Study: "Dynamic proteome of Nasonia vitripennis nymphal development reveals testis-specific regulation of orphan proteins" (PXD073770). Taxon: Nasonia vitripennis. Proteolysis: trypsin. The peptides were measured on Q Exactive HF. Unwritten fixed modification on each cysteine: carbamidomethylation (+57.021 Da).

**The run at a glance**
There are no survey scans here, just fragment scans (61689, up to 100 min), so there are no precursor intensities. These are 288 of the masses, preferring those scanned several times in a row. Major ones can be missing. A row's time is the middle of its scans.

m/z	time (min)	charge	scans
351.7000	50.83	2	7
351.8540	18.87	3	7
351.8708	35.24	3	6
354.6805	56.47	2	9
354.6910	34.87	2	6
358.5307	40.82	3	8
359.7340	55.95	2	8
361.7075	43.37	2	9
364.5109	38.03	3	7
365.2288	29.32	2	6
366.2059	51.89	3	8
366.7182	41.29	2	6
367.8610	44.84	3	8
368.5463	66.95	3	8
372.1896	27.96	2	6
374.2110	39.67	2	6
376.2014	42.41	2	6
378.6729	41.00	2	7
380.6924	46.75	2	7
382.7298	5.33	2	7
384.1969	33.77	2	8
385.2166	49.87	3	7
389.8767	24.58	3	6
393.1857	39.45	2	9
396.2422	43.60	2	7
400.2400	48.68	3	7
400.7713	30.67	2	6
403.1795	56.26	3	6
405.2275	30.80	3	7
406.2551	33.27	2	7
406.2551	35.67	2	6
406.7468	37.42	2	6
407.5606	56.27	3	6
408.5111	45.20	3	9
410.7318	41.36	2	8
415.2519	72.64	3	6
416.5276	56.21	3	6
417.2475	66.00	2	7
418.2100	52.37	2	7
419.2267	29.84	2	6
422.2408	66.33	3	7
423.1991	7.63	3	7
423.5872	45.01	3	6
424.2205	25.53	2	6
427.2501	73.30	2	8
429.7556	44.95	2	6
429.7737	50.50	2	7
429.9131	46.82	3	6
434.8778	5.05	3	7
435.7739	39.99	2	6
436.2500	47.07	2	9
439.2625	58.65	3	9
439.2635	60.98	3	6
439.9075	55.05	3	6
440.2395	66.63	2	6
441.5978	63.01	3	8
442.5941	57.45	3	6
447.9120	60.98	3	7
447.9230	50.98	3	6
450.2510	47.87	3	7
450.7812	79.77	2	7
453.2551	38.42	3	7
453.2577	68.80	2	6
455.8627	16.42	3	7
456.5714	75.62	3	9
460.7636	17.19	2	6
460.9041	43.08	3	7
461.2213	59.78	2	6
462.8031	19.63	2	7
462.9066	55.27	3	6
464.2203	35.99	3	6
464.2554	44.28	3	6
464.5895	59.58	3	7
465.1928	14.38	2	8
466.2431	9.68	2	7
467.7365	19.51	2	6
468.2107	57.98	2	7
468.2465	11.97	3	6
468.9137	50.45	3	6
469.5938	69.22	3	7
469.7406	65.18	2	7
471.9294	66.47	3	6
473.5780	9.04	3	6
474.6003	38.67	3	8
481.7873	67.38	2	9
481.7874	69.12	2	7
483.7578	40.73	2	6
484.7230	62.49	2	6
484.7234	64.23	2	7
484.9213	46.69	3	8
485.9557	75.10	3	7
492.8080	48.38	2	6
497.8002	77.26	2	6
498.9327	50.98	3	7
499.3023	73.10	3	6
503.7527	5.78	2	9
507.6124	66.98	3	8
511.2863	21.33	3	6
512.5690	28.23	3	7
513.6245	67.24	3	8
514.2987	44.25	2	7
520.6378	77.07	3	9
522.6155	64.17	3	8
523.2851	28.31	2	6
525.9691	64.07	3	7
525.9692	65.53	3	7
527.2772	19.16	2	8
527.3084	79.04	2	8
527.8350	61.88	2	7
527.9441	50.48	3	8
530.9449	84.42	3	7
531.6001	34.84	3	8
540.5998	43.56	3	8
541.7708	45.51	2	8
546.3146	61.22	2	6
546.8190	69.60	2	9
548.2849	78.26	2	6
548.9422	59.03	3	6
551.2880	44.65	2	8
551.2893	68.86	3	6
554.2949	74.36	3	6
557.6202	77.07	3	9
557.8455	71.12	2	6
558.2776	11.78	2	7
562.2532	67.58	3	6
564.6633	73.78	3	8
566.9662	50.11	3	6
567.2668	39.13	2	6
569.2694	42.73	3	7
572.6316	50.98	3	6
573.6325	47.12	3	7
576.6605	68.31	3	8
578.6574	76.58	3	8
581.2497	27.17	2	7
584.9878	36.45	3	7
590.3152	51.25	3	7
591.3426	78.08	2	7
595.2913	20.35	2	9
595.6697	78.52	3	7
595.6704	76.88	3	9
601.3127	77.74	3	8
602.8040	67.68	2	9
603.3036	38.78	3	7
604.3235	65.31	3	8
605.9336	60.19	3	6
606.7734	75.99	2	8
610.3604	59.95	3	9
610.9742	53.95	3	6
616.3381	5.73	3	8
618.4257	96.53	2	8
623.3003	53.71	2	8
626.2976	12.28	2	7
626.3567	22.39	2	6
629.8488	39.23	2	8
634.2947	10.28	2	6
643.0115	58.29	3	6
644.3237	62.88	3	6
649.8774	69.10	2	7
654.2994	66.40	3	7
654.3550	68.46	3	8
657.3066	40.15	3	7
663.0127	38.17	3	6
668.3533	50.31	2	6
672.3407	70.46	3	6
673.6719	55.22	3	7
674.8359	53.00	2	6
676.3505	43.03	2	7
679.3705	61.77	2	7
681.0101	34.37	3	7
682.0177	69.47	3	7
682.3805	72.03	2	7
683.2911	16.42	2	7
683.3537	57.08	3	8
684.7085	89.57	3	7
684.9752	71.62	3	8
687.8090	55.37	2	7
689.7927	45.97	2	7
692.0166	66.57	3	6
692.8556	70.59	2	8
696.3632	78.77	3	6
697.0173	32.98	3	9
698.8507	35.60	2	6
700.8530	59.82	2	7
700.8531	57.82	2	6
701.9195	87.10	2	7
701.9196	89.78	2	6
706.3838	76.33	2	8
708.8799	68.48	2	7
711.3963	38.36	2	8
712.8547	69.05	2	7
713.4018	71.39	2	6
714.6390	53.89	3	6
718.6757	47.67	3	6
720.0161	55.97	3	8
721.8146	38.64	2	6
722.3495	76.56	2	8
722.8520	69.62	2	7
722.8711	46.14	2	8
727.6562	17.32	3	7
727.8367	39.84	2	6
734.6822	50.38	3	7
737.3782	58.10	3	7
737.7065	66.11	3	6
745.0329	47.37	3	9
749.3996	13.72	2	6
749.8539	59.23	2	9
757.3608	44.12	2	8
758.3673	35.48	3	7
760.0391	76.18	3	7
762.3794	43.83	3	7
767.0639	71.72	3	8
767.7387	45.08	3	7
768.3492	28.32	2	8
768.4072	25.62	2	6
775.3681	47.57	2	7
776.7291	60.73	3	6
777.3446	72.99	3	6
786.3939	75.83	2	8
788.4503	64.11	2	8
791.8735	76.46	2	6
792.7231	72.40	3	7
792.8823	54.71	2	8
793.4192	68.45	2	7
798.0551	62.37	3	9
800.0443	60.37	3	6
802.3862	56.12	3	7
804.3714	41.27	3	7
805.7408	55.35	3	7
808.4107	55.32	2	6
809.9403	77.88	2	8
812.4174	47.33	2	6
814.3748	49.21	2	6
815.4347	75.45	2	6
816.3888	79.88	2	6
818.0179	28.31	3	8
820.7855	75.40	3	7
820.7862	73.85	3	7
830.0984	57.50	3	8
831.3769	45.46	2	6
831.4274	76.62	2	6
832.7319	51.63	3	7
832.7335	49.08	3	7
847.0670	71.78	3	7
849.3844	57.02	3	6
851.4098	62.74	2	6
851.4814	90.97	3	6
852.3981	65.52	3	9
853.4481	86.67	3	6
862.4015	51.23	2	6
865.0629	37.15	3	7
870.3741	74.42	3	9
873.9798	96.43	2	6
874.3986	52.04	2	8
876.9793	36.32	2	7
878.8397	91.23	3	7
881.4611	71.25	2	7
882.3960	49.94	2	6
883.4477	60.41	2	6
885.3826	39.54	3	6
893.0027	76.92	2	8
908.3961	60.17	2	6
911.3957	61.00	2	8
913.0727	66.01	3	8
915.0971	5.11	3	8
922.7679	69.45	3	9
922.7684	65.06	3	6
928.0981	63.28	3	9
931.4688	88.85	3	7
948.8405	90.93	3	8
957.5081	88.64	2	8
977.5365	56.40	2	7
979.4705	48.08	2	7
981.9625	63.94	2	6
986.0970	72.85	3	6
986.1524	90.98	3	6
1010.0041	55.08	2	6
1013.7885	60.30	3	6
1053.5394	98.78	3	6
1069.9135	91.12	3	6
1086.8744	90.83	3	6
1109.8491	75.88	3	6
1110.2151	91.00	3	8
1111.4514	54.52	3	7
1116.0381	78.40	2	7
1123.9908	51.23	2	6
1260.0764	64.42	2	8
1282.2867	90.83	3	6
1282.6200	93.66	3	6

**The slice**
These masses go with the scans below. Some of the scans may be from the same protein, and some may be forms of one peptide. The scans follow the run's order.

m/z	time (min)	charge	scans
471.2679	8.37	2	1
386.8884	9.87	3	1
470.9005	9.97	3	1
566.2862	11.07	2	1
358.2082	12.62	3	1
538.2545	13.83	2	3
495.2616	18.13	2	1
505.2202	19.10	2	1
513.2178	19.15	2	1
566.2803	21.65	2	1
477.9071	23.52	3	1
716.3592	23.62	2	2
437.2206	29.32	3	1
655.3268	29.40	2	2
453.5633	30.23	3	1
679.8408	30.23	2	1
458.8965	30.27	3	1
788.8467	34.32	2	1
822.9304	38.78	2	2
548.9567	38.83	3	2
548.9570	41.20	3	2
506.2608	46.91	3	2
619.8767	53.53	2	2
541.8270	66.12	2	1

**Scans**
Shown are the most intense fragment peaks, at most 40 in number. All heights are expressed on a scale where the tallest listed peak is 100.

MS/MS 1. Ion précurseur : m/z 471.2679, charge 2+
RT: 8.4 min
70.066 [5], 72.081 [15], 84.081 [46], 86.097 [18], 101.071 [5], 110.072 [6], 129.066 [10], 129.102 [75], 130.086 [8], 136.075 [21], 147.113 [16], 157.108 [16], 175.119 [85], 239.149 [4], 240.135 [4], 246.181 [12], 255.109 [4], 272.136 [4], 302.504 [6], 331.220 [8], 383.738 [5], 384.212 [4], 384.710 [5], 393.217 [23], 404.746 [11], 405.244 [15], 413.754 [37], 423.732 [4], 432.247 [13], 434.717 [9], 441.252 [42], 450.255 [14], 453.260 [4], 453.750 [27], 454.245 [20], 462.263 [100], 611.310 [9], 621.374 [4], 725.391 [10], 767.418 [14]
Peptide call: DRLPERR - 0.80 or anything else - 0.20
Explained peaks: [(175.119, "y1"), (331.220, "y2"), (413.754, "y6++"), (272.136, "b2"), (611.310, "b5"), (767.418, "b6"), (384.212, "b6++"), (157.108, "y1-H2O"), (404.746, "y6-H2O++"), (405.244, "y6-NH3++"), (255.109, "b2-NH3"), (462.263, "parent-H2O++"), (70.066, "immonium P"), (86.097, "immonium L/I")]

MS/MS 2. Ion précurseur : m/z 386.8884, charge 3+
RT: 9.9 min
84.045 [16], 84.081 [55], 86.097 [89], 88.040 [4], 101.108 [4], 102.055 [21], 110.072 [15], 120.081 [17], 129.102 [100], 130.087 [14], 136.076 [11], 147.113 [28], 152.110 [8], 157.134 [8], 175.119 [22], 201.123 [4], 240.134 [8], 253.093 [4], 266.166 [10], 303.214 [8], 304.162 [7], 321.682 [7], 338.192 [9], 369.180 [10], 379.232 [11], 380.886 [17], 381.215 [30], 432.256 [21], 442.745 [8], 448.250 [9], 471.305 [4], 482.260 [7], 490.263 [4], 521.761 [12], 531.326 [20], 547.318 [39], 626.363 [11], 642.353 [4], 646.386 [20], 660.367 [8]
Peptide call: QKELEVERK - 0.99
Explained peaks: [(147.113, "y1"), (303.214, "y2"), (152.110, "y2++"), (432.256, "y3"), (531.326, "y4"), (266.166, "y4++"), (660.367, "y5"), (129.102, "y1-H2O"), (130.087, "y1-NH3"), (642.353, "y5-H2O"), (321.682, "y5-H2O++"), (442.745, "y7-H2O++"), (240.134, "b2-NH3"), (120.081, "b2-H2O++"), (369.180, "b3-NH3"), (482.260, "b4-NH3"), (380.886, "parent-H2O+++"), (381.215, "parent-NH3+++"), (84.045, "immonium E-H2O"), (84.081, "immonium K-NH3"), (86.097, "immonium L/I"), (101.108, "immonium K"), (102.055, "immonium E")]

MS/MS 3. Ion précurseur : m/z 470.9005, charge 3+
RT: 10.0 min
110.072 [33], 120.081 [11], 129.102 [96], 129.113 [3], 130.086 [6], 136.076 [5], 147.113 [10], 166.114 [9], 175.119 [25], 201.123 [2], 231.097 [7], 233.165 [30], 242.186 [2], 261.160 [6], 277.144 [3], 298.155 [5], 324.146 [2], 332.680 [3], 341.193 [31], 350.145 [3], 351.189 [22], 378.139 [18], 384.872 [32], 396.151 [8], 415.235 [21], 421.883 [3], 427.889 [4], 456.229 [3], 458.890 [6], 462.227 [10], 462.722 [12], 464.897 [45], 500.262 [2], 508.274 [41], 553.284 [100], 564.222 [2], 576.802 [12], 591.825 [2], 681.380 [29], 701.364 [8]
Peptide call: EEHWKPSGERR - 0.99
Explained peaks: [(175.119, "y1"), (166.114, "y2++"), (701.364, "y6"), (351.189, "y6++"), (415.235, "y7++"), (508.274, "y8++"), (576.802, "y9++"), (384.872, "y9+++"), (427.889, "y10+++"), (396.151, "b3"), (500.262, "y4-NH3"), (378.139, "b3-H2O"), (564.222, "b4-H2O"), (231.097, "a2"), (464.897, "parent-H2O+++"), (110.072, "immonium H"), (129.113, "immonium R")]

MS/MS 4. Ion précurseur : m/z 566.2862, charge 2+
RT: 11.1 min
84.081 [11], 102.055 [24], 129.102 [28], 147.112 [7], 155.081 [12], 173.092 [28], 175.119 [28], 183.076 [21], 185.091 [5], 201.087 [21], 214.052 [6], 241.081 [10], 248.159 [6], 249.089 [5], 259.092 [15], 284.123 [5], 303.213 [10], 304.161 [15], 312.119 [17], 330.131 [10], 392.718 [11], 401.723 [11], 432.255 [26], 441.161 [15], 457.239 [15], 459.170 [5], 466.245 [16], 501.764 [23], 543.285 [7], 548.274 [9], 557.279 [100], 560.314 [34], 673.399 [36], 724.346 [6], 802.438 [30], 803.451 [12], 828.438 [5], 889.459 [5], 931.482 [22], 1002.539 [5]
Peptide call: EAEELQKER - 0.99
Explained peaks: [(175.119, "y1"), (304.161, "y2"), (432.255, "y3"), (560.314, "y4"), (673.399, "y5"), (802.438, "y6"), (401.723, "y6++"), (931.482, "y7"), (466.245, "y7++"), (501.764, "y8++"), (201.087, "b2"), (330.131, "b3"), (459.170, "b4"), (543.285, "y4-NH3"), (392.718, "y6-H2O++"), (457.239, "y7-H2O++"), (183.076, "b2-H2O"), (312.119, "b3-H2O"), (441.161, "b4-H2O"), (102.055, "a1"), (173.092, "a2"), (557.279, "parent-H2O++"), (241.081, "int. EE-H2O"), (259.092, "int. EE"), (84.081, "immonium K-NH3")]

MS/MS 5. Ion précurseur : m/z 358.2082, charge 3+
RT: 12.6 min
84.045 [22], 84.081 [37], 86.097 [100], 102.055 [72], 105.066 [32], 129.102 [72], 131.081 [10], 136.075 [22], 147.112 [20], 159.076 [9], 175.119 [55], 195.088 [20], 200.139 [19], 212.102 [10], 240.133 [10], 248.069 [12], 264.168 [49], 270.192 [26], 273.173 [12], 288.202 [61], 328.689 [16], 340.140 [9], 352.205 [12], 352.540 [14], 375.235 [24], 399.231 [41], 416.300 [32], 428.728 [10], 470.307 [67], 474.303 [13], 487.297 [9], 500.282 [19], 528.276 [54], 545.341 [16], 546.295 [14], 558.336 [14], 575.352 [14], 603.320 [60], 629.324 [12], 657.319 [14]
Peptide call: RLEEEKIR - 0.99
Explained peaks: [(175.119, "y1"), (288.202, "y2"), (416.300, "y3"), (545.341, "y4"), (273.173, "y4++"), (270.192, "b2"), (399.231, "b3"), (528.276, "b4"), (657.319, "b5"), (200.139, "y3-NH3++"), (264.168, "y4-H2O++"), (328.689, "y5-H2O++"), (500.282, "a4"), (629.324, "a5"), (352.205, "parent-H2O+++"), (84.045, "immonium E-H2O"), (84.081, "immonium K-NH3"), (86.097, "immonium L/I"), (102.055, "immonium E"), (352.540, "parent-H2O+++ isotope")]

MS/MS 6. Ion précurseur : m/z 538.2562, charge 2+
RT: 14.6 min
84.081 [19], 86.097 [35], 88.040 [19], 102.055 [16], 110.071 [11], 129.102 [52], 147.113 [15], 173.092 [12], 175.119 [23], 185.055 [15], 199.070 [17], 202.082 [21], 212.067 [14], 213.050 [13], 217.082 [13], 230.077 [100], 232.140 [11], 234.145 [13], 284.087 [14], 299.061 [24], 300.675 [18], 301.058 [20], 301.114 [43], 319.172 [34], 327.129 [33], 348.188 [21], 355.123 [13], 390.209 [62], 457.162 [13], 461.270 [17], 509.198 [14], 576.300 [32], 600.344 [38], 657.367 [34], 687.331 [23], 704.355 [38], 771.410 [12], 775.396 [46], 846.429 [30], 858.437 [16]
Peptide call: DNAAQDINSK - 0.99
Explained peaks: [(147.113, "y1"), (234.145, "y2"), (348.188, "y3"), (461.270, "y4"), (576.300, "y5"), (704.355, "y6"), (775.396, "y7"), (846.429, "y8"), (230.077, "b2"), (301.114, "b3"), (129.102, "y1-H2O"), (687.331, "y6-NH3"), (212.067, "b2-H2O"), (213.050, "b2-NH3"), (284.087, "b3-NH3"), (355.123, "b4-NH3"), (88.040, "a1"), (202.082, "a2"), (84.081, "immonium K-NH3"), (86.097, "immonium L/I")]

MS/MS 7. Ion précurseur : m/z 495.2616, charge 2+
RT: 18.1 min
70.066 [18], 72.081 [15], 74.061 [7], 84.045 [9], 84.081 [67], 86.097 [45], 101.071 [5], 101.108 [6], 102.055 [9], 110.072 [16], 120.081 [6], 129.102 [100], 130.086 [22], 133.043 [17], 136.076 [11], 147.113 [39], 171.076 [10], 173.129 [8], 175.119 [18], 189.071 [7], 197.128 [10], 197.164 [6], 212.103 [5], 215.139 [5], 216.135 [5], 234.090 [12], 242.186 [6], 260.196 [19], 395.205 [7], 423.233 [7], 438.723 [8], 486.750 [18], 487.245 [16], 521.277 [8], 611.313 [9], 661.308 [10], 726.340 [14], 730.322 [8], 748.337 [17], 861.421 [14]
Peptide call: KLDEDEIK - 0.99
Explained peaks: [(147.113, "y1"), (260.196, "y2"), (748.337, "y6"), (861.421, "y7"), (242.186, "b2"), (730.322, "b6"), (129.102, "y1-H2O"), (130.086, "y1-NH3"), (487.245, "y4-NH3"), (101.108, "a1"), (486.750, "parent-NH3++"), (84.045, "immonium E-H2O"), (84.081, "immonium K-NH3"), (86.097, "immonium L/I"), (102.055, "immonium E")]

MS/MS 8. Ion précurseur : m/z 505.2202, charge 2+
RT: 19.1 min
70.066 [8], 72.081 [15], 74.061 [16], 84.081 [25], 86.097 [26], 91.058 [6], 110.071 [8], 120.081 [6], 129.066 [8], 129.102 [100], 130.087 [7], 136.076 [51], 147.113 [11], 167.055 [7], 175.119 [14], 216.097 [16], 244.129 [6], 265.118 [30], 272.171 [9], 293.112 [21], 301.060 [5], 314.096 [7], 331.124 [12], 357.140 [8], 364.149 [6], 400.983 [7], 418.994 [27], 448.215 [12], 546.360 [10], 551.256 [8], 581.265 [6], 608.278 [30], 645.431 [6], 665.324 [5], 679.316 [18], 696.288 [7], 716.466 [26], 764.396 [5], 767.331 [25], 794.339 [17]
Peptide call: TNDAGSSW[Oxidation]R - 0.70 or anything else - 0.30
Explained peaks: [(175.119, "y1"), (551.256, "y4"), (608.278, "y5"), (679.316, "y6"), (794.339, "y7"), (216.097, "b2"), (331.124, "b3"), (314.096, "b3-NH3"), (74.061, "a1")]

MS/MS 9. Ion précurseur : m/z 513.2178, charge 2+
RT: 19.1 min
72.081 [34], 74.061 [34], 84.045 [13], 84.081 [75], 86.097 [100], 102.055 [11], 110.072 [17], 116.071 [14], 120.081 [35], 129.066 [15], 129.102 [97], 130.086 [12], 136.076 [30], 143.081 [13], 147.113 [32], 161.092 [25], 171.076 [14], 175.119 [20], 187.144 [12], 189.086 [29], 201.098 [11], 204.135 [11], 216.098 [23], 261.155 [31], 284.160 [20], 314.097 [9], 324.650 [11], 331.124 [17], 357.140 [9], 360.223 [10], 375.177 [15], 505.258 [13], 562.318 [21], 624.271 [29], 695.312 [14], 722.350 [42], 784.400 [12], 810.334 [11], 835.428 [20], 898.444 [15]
Peptide call: TNDAGSSW[Dioxidation]R - 0.85 or anything else - 0.15
Explained peaks: [(175.119, "y1"), (624.271, "y5"), (695.312, "y6"), (810.334, "y7"), (216.098, "b2"), (331.124, "b3"), (375.177, "y2-H2O"), (314.097, "b3-NH3"), (74.061, "a1")]

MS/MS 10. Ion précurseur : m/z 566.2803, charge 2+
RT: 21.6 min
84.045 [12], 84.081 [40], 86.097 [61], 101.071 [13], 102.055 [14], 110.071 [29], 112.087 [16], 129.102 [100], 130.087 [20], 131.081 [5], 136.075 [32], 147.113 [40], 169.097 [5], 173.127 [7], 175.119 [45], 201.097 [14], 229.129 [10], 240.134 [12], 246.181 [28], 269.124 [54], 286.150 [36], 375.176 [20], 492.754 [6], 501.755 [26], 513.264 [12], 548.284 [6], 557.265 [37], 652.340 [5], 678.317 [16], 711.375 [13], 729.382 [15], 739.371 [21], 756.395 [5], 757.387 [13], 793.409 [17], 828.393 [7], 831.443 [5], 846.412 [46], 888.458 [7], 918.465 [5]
Peptide call: ERPAPTSW[Dioxidation]R - 0.90
Explained peaks: [(175.119, "y1"), (678.317, "y5"), (375.176, "y6++"), (846.412, "y7"), (501.755, "y8++"), (286.150, "b2"), (652.340, "b6"), (739.371, "b7"), (828.393, "y7-H2O"), (492.754, "y8-H2O++"), (269.124, "b2-NH3"), (102.055, "a1"), (711.375, "a7"), (557.265, "parent-H2O++"), (84.045, "immonium E-H2O"), (112.087, "immonium R-NH3")]

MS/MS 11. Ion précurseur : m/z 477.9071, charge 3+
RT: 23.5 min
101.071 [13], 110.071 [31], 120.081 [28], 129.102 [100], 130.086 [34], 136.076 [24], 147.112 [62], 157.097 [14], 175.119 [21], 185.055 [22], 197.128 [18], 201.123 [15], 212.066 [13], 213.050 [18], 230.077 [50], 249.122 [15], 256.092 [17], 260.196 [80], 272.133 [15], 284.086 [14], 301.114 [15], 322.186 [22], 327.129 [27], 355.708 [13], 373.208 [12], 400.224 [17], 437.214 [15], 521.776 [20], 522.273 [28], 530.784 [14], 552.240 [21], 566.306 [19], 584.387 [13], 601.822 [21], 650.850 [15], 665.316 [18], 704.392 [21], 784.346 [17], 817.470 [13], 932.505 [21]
Relative to scan 6, the neutral mass is about 356.20 Da heavier. Shared peaks include scan 6's b2, b3 and y1. Shifted by that mass: that scan's y3 to 704.392 (y6 here), y4 to 817.470 (y7 here), y5 to 932.505 (y8 here).
Peptide call: DNAAQDINSKDIK - 0.99
Explained peaks: [(147.112, "y1"), (260.196, "y2"), (704.392, "y6"), (817.470, "y7"), (932.505, "y8"), (530.784, "y9++"), (566.306, "y10++"), (601.822, "y11++"), (230.077, "b2"), (301.114, "b3"), (129.102, "y1-H2O"), (130.086, "y1-NH3"), (521.776, "y9-H2O++"), (522.273, "y9-NH3++"), (212.066, "b2-H2O"), (213.050, "b2-NH3"), (284.086, "b3-NH3"), (101.071, "immonium Q")]

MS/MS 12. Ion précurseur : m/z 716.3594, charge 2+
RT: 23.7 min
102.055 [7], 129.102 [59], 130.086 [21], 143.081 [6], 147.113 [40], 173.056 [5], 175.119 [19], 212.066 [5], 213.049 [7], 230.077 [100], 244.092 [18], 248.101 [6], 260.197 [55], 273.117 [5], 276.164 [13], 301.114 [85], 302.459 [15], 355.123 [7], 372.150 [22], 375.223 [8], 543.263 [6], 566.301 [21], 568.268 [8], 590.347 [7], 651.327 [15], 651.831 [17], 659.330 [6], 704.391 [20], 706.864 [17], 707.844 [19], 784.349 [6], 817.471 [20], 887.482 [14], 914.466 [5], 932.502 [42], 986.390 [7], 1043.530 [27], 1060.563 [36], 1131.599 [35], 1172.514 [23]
Same neutral mass as scan 11, in a different charge state and at about the same time. Recurring here: scan 11's b2, b3, y1, y2, y6, y7, y8 and y10++.
Peptide call: DNAAQDINSKDIK - 0.99
Explained peaks: [(147.113, "y1"), (260.197, "y2"), (375.223, "y3"), (590.347, "y5"), (704.391, "y6"), (817.471, "y7"), (932.502, "y8"), (1060.563, "y9"), (1131.599, "y10"), (566.301, "y10++"), (230.077, "b2"), (301.114, "b3"), (372.150, "b4"), (1172.514, "b11"), (129.102, "y1-H2O"), (130.086, "y1-NH3"), (1043.530, "y9-NH3"), (212.066, "b2-H2O"), (213.049, "b2-NH3"), (355.123, "b4-NH3"), (273.117, "a3"), (707.844, "parent-NH3++"), (143.081, "int. AA"), (244.092, "int. QD")]

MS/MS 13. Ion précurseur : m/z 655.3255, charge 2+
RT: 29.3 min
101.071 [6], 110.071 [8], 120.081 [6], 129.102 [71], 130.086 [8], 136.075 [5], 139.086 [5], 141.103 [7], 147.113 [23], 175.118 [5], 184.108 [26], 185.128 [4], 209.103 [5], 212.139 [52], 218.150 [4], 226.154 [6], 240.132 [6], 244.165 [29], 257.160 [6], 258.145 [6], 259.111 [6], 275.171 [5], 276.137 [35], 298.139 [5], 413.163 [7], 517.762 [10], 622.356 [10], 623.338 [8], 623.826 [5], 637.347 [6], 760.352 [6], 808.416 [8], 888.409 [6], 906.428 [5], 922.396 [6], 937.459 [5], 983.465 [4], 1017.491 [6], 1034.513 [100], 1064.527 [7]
Peptide call: M[Oxidation]KPEADSFLQK - 0.99
Explained peaks: [(147.113, "y1"), (275.171, "y2"), (622.356, "y5"), (808.416, "y7"), (937.459, "y8"), (1034.513, "y9"), (517.762, "y9++"), (276.137, "b2"), (922.396, "b8"), (129.102, "y1-H2O"), (130.086, "y1-NH3"), (257.160, "y2-H2O"), (258.145, "y2-NH3"), (212.139, "b2-CH4SO"), (259.111, "b2-NH3"), (226.154, "int. KP"), (298.139, "int. PEA"), (413.163, "int. PEAD"), (101.071, "immonium Q"), (120.081, "immonium F")]

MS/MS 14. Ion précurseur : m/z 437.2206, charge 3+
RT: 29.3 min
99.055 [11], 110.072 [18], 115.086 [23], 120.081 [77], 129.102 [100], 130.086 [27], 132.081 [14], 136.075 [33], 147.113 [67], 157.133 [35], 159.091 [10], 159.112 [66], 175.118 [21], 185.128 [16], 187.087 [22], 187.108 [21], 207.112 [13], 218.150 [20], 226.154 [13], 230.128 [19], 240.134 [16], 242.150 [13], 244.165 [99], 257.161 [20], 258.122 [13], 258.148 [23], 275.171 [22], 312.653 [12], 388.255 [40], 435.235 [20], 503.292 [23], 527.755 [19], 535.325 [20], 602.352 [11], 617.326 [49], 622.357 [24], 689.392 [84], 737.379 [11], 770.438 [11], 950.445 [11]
Same neutral mass as scan 13, in a different charge state and at about the same time. Shared peaks include that scan's y1, y2 and y5.
Peptide call: M[Oxidation]KPEADSFLQK - 0.99
Explained peaks: [(147.113, "y1"), (275.171, "y2"), (388.255, "y3"), (535.325, "y4"), (622.357, "y5"), (737.379, "y6"), (129.102, "y1-H2O"), (130.086, "y1-NH3"), (257.161, "y2-H2O"), (258.148, "y2-NH3"), (120.081, "immonium F")]

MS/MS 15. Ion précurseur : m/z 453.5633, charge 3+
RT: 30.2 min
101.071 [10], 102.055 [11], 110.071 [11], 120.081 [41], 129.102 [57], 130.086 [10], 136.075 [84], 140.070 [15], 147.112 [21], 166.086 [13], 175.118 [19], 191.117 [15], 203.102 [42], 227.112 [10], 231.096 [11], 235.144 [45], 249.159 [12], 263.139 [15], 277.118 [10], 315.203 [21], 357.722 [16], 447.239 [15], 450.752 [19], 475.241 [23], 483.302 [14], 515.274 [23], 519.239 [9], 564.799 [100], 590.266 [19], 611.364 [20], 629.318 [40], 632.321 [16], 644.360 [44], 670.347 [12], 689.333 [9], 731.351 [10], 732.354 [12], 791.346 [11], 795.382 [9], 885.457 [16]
Peptide call: TESRPVVDNWR - 0.99
Explained peaks: [(175.118, "y1"), (475.241, "y3"), (590.266, "y4"), (689.333, "y5"), (885.457, "y7"), (564.799, "y9++"), (629.318, "y10++"), (231.096, "b2"), (670.347, "b6"), (203.102, "a2"), (102.055, "immonium E")]

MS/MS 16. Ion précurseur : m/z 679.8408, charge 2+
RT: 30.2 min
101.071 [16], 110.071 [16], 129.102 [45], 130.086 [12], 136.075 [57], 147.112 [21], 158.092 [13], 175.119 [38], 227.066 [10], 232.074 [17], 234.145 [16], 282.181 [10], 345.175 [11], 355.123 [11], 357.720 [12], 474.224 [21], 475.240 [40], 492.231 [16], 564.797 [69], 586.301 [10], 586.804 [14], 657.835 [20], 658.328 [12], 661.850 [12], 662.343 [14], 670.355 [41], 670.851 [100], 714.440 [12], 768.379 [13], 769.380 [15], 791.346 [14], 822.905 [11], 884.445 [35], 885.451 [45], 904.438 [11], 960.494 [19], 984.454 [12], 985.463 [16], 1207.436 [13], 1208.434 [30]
Same neutral mass as scan 15, at another charge and at about the same time. Shared peaks include that scan's b6, y1, y3, y7 and y9++.
Peptide call: TESRPVVDNWR - 0.90
Explained peaks: [(175.119, "y1"), (475.240, "y3"), (345.175, "y5++"), (885.451, "y7"), (564.797, "y9++"), (474.224, "b4"), (670.355, "b6"), (884.445, "b8"), (158.092, "y1-NH3"), (670.851, "parent-H2O++")]

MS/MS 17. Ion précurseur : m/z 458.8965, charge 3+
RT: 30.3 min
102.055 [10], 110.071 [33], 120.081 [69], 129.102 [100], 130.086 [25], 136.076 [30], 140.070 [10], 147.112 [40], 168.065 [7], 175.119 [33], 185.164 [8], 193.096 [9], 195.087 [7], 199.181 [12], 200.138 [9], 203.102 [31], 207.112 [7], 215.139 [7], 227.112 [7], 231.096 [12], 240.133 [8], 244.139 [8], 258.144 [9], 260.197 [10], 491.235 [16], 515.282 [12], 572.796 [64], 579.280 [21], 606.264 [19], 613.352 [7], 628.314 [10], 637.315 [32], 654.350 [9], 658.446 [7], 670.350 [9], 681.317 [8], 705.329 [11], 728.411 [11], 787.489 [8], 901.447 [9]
Against scan 15, this peptide measures about 16.00 Da heavier. Recurring here: that scan's b2, b6 and y1. Moved by the same mass, divided by the ion's charge: scan 15's y3 to 491.235, y4 to 606.264, y5 to 705.329, y7 to 901.447, y9++ to 572.796.
Peptide call: TESRPVVDNW[Oxidation]R - 0.75 or anything else - 0.25
Explained peaks: [(175.119, "y1"), (491.235, "y3"), (606.264, "y4"), (705.329, "y5"), (901.447, "y7"), (572.796, "y9++"), (637.315, "y10++"), (231.096, "b2"), (670.350, "b6"), (628.314, "y10-H2O++"), (203.102, "a2"), (102.055, "immonium E")]

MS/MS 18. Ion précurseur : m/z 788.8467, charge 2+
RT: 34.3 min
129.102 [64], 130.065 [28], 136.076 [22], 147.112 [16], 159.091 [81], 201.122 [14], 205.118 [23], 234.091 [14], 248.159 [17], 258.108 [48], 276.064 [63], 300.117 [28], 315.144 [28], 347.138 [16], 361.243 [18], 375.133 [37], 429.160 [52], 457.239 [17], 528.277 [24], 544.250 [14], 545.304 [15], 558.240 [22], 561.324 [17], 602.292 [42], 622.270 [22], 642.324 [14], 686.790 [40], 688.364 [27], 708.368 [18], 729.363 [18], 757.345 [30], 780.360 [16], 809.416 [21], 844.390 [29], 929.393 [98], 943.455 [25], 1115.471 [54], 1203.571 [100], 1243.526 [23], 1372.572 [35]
Peptide call: KQEAANDGDWQEVS - 0.99
Explained peaks: [(205.118, "y2"), (457.239, "b4"), (528.277, "b5"), (642.324, "b6"), (757.345, "b7"), (929.393, "b9"), (1115.471, "b10"), (558.240, "b10++"), (1243.526, "b11"), (622.270, "b11++"), (1372.572, "b12"), (686.790, "b12++"), (159.091, "immonium W")]

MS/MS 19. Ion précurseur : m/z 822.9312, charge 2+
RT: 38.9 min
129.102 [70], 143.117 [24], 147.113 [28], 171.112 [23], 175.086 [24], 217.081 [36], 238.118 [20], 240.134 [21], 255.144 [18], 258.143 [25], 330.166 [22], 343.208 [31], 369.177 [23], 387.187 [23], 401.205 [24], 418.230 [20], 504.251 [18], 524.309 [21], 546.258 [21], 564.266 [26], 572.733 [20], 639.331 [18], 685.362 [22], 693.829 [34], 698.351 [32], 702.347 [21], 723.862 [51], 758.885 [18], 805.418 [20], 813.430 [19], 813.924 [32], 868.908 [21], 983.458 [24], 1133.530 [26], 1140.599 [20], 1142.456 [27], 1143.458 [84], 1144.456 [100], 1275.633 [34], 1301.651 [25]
Peptide call: KLQWEKDVAEAAEK - 0.90
Explained peaks: [(147.113, "y1"), (418.230, "y4"), (1275.633, "y11"), (702.347, "y12++"), (758.885, "y13++"), (685.362, "b5"), (129.102, "y1-H2O"), (258.143, "y2-H2O"), (330.166, "y3-NH3"), (401.205, "y4-NH3"), (693.829, "y12-NH3++"), (813.924, "parent-H2O++")]

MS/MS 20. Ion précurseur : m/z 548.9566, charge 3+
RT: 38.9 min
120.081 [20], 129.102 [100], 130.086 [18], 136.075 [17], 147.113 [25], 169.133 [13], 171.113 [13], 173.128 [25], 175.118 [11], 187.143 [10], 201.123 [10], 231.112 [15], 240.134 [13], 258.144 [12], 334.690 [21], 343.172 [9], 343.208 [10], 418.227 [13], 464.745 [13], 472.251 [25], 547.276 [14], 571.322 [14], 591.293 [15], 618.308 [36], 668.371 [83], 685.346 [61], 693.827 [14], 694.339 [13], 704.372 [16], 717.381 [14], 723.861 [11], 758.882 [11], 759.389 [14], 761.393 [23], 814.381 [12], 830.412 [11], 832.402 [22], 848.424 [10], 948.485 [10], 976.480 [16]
Same neutral mass as scan 19, in a different charge state and at about the same time. Shared peaks include that scan's y1, y4 and y13++.
Peptide call: KLQWEKDVAEAAEK - 0.99
Explained peaks: [(147.113, "y1"), (418.227, "y4"), (547.276, "y5"), (618.308, "y6"), (717.381, "y7"), (832.402, "y8"), (758.882, "y13++"), (464.745, "b7++"), (685.346, "b12++"), (129.102, "y1-H2O"), (130.086, "y1-NH3"), (258.144, "y2-H2O"), (814.381, "y8-H2O"), (693.827, "y12-NH3++"), (759.389, "y13++ isotope")]
Likely interfering peptide: ARFESLGSQPVEAPR/3 at m/z 548.62, with y1 175.118, y3 343.208, y4 472.251, y5 571.322, y6 668.371, b6 704.372, b7 761.393, b8 848.424, b9 976.480

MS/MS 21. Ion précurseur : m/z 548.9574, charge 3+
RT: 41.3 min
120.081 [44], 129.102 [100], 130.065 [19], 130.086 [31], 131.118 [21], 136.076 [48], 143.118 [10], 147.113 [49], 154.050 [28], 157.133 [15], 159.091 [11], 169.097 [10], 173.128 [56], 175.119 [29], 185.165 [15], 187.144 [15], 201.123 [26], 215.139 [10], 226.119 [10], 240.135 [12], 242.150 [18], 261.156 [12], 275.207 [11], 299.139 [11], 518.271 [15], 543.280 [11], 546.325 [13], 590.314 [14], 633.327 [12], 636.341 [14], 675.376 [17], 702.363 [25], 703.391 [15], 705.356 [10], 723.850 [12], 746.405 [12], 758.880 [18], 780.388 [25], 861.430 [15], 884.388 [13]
Peptide call: LQWEKDVAEAAEKK - 0.90
Explained peaks: [(147.113, "y1"), (275.207, "y2"), (546.325, "y5"), (746.405, "y7"), (702.363, "y12++"), (242.150, "b2"), (129.102, "y1-H2O"), (130.086, "y1-NH3"), (543.280, "parent-NH3+++"), (159.091, "immonium W")]

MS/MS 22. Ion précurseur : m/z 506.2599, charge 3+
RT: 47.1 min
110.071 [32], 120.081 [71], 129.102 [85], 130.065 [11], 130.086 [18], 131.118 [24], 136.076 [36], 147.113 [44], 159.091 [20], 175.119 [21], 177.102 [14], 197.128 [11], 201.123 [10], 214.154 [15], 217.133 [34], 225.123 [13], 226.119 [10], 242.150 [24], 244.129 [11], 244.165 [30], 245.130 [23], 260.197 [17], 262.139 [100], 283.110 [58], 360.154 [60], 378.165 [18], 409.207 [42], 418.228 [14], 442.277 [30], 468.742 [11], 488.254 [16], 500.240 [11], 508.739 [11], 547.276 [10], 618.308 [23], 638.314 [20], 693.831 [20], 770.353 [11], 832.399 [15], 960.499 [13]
Relative to scan 19, the neutral mass is about 128.09 Da lighter. The peaks in common include scan 19's y1 and y4. Shifted by that mass, divided by the ion's charge: scan 19's y12++ to 638.314 (y11++ here).
Peptide call: LQWEKDVAEAAEK - 0.99
Explained peaks: [(147.113, "y1"), (418.228, "y4"), (547.276, "y5"), (618.308, "y6"), (832.399, "y8"), (960.499, "y9"), (638.314, "y11++"), (242.150, "b2"), (129.102, "y1-H2O"), (130.086, "y1-NH3"), (693.831, "y12-NH3++"), (225.123, "b2-NH3"), (214.154, "a2"), (159.091, "immonium W")]

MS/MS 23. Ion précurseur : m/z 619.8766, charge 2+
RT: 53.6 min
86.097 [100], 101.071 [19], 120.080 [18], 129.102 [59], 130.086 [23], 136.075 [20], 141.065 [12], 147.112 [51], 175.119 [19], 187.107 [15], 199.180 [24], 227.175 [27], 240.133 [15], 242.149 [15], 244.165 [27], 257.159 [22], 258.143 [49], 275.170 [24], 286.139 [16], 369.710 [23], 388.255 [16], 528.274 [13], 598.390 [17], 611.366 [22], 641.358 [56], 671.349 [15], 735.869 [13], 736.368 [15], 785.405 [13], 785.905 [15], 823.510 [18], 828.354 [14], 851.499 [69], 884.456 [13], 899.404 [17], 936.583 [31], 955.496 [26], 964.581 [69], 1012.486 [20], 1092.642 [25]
Peptide call: RLEEIPLLQK - 0.99
Explained peaks: [(147.112, "y1"), (275.170, "y2"), (388.255, "y3"), (598.390, "y5"), (528.274, "b4"), (641.358, "b5"), (369.710, "b6++"), (851.499, "b7"), (964.581, "b8"), (1092.642, "b9"), (129.102, "y1-H2O"), (130.086, "y1-NH3"), (257.159, "y2-H2O"), (258.143, "y2-NH3"), (936.583, "a8"), (611.366, "parent-NH3++"), (199.180, "int. LL-CO"), (227.175, "int. LL"), (242.149, "int. LQ"), (86.097, "immonium L/I"), (101.071, "immonium Q")]

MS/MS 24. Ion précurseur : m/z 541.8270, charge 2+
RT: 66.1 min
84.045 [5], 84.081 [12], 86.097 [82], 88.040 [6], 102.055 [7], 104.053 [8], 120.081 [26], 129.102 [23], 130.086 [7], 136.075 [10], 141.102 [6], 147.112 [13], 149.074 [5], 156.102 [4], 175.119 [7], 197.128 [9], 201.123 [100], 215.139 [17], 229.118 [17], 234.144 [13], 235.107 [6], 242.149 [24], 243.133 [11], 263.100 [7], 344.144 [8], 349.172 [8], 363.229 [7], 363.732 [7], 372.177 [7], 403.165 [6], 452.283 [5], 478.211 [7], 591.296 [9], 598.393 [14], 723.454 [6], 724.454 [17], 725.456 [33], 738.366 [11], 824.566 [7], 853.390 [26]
Compared with scan 23, the neutral mass is about 156.10 Da lighter. Recurring here: that scan's y1 and y5. Moved by the same mass: scan 23's b4 to 372.177 (b3 here).
Peptide call: LEEIPLLQK - 0.99
Explained peaks: [(147.112, "y1"), (598.393, "y5"), (243.133, "b2"), (372.177, "b3"), (129.102, "y1-H2O"), (130.086, "y1-NH3"), (215.139, "a2"), (84.045, "immonium E-H2O"), (84.081, "immonium K-NH3"), (86.097, "immonium L/I"), (102.055, "immonium E")]
Likely interfering peptide: DIDFLEDSK/2 at m/z 541.26, with b2 229.118, y2 234.144, b3 344.144, y3 349.172, y4 478.211, y5 591.296, y6 738.366, y7 853.390

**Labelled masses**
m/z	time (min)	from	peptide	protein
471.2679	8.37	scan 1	DRLPERR (uncertain)	Eukaryotic translation initiation factor 3 subunit A (A0A7M7GFH7), if the peptide is right
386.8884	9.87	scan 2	QKELEVERK	Eukaryotic translation initiation factor 3 subunit A (A0A7M7GFH7)
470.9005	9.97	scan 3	EEHWKPSGERR	Eukaryotic translation initiation factor 3 subunit A (A0A7M7GFH7)
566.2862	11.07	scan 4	EAEELQKER	Eukaryotic translation initiation factor 3 subunit A (A0A7M7GFH7)
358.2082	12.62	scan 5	RLEEEKIR	Eukaryotic translation initiation factor 3 subunit A (A0A7M7GFH7)
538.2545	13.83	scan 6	DNAAQDINSK	Eukaryotic translation initiation factor 3 subunit A (A0A7M7GFH7)
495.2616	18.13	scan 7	KLDEDEIK	Eukaryotic translation initiation factor 3 subunit A (A0A7M7GFH7)
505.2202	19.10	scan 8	TNDAGSSW[Oxidation]R (uncertain)	Eukaryotic translation initiation factor 3 subunit A (A0A7M7GFH7), if the peptide is right
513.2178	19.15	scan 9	TNDAGSSW[Dioxidation]R	Eukaryotic translation initiation factor 3 subunit A (A0A7M7GFH7)
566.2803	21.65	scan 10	ERPAPTSW[Dioxidation]R	Eukaryotic translation initiation factor 3 subunit A (A0A7M7GFH7)
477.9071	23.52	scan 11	DNAAQDINSKDIK	Eukaryotic translation initiation factor 3 subunit A (A0A7M7GFH7)
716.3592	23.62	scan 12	DNAAQDINSKDIK	Eukaryotic translation initiation factor 3 subunit A (A0A7M7GFH7)
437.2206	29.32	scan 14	M[Oxidation]KPEADSFLQK	Eukaryotic translation initiation factor 3 subunit A (A0A7M7GFH7)
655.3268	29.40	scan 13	M[Oxidation]KPEADSFLQK	Eukaryotic translation initiation factor 3 subunit A (A0A7M7GFH7)
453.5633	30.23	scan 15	TESRPVVDNWR	Eukaryotic translation initiation factor 3 subunit A (A0A7M7GFH7)
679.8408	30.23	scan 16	TESRPVVDNWR	Eukaryotic translation initiation factor 3 subunit A (A0A7M7GFH7)
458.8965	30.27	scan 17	TESRPVVDNW[Oxidation]R (uncertain)	Eukaryotic translation initiation factor 3 subunit A (A0A7M7GFH7), if the peptide is right
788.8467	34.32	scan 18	KQEAANDGDWQEVS	Eukaryotic translation initiation factor 3 subunit A (A0A7M7GFH7)
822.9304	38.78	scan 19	KLQWEKDVAEAAEK	Eukaryotic translation initiation factor 3 subunit A (A0A7M7GFH7)
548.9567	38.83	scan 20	KLQWEKDVAEAAEK	Eukaryotic translation initiation factor 3 subunit A (A0A7M7GFH7)
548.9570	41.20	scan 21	LQWEKDVAEAAEKK	Eukaryotic translation initiation factor 3 subunit A (A0A7M7GFH7)
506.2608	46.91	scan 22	LQWEKDVAEAAEK	Eukaryotic translation initiation factor 3 subunit A (A0A7M7GFH7)
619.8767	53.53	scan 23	RLEEIPLLQK	Eukaryotic translation initiation factor 3 subunit A (A0A7M7GFH7)
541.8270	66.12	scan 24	LEEIPLLQK	Eukaryotic translation initiation factor 3 subunit A (A0A7M7GFH7)

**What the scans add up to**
- Scans 2, 3, 4, 5, 6, 7, 9, 10, 11, 12, 13, 14, 15, 16, 18, 19, 20, 21, 22, 23 and 24: 17 peptides of Eukaryotic translation initiation factor 3 subunit A (100116055, A0A7M7GFH7). These scans cover residues 655-662, 673-681, 703-712, 753-763, 803-817, 840-847, 871-879, 891-899, 911-919, 935-945, 1023-1033 and 1055-1081 of its 1083 residues. Scans 1, 8 and 17 may belong here too.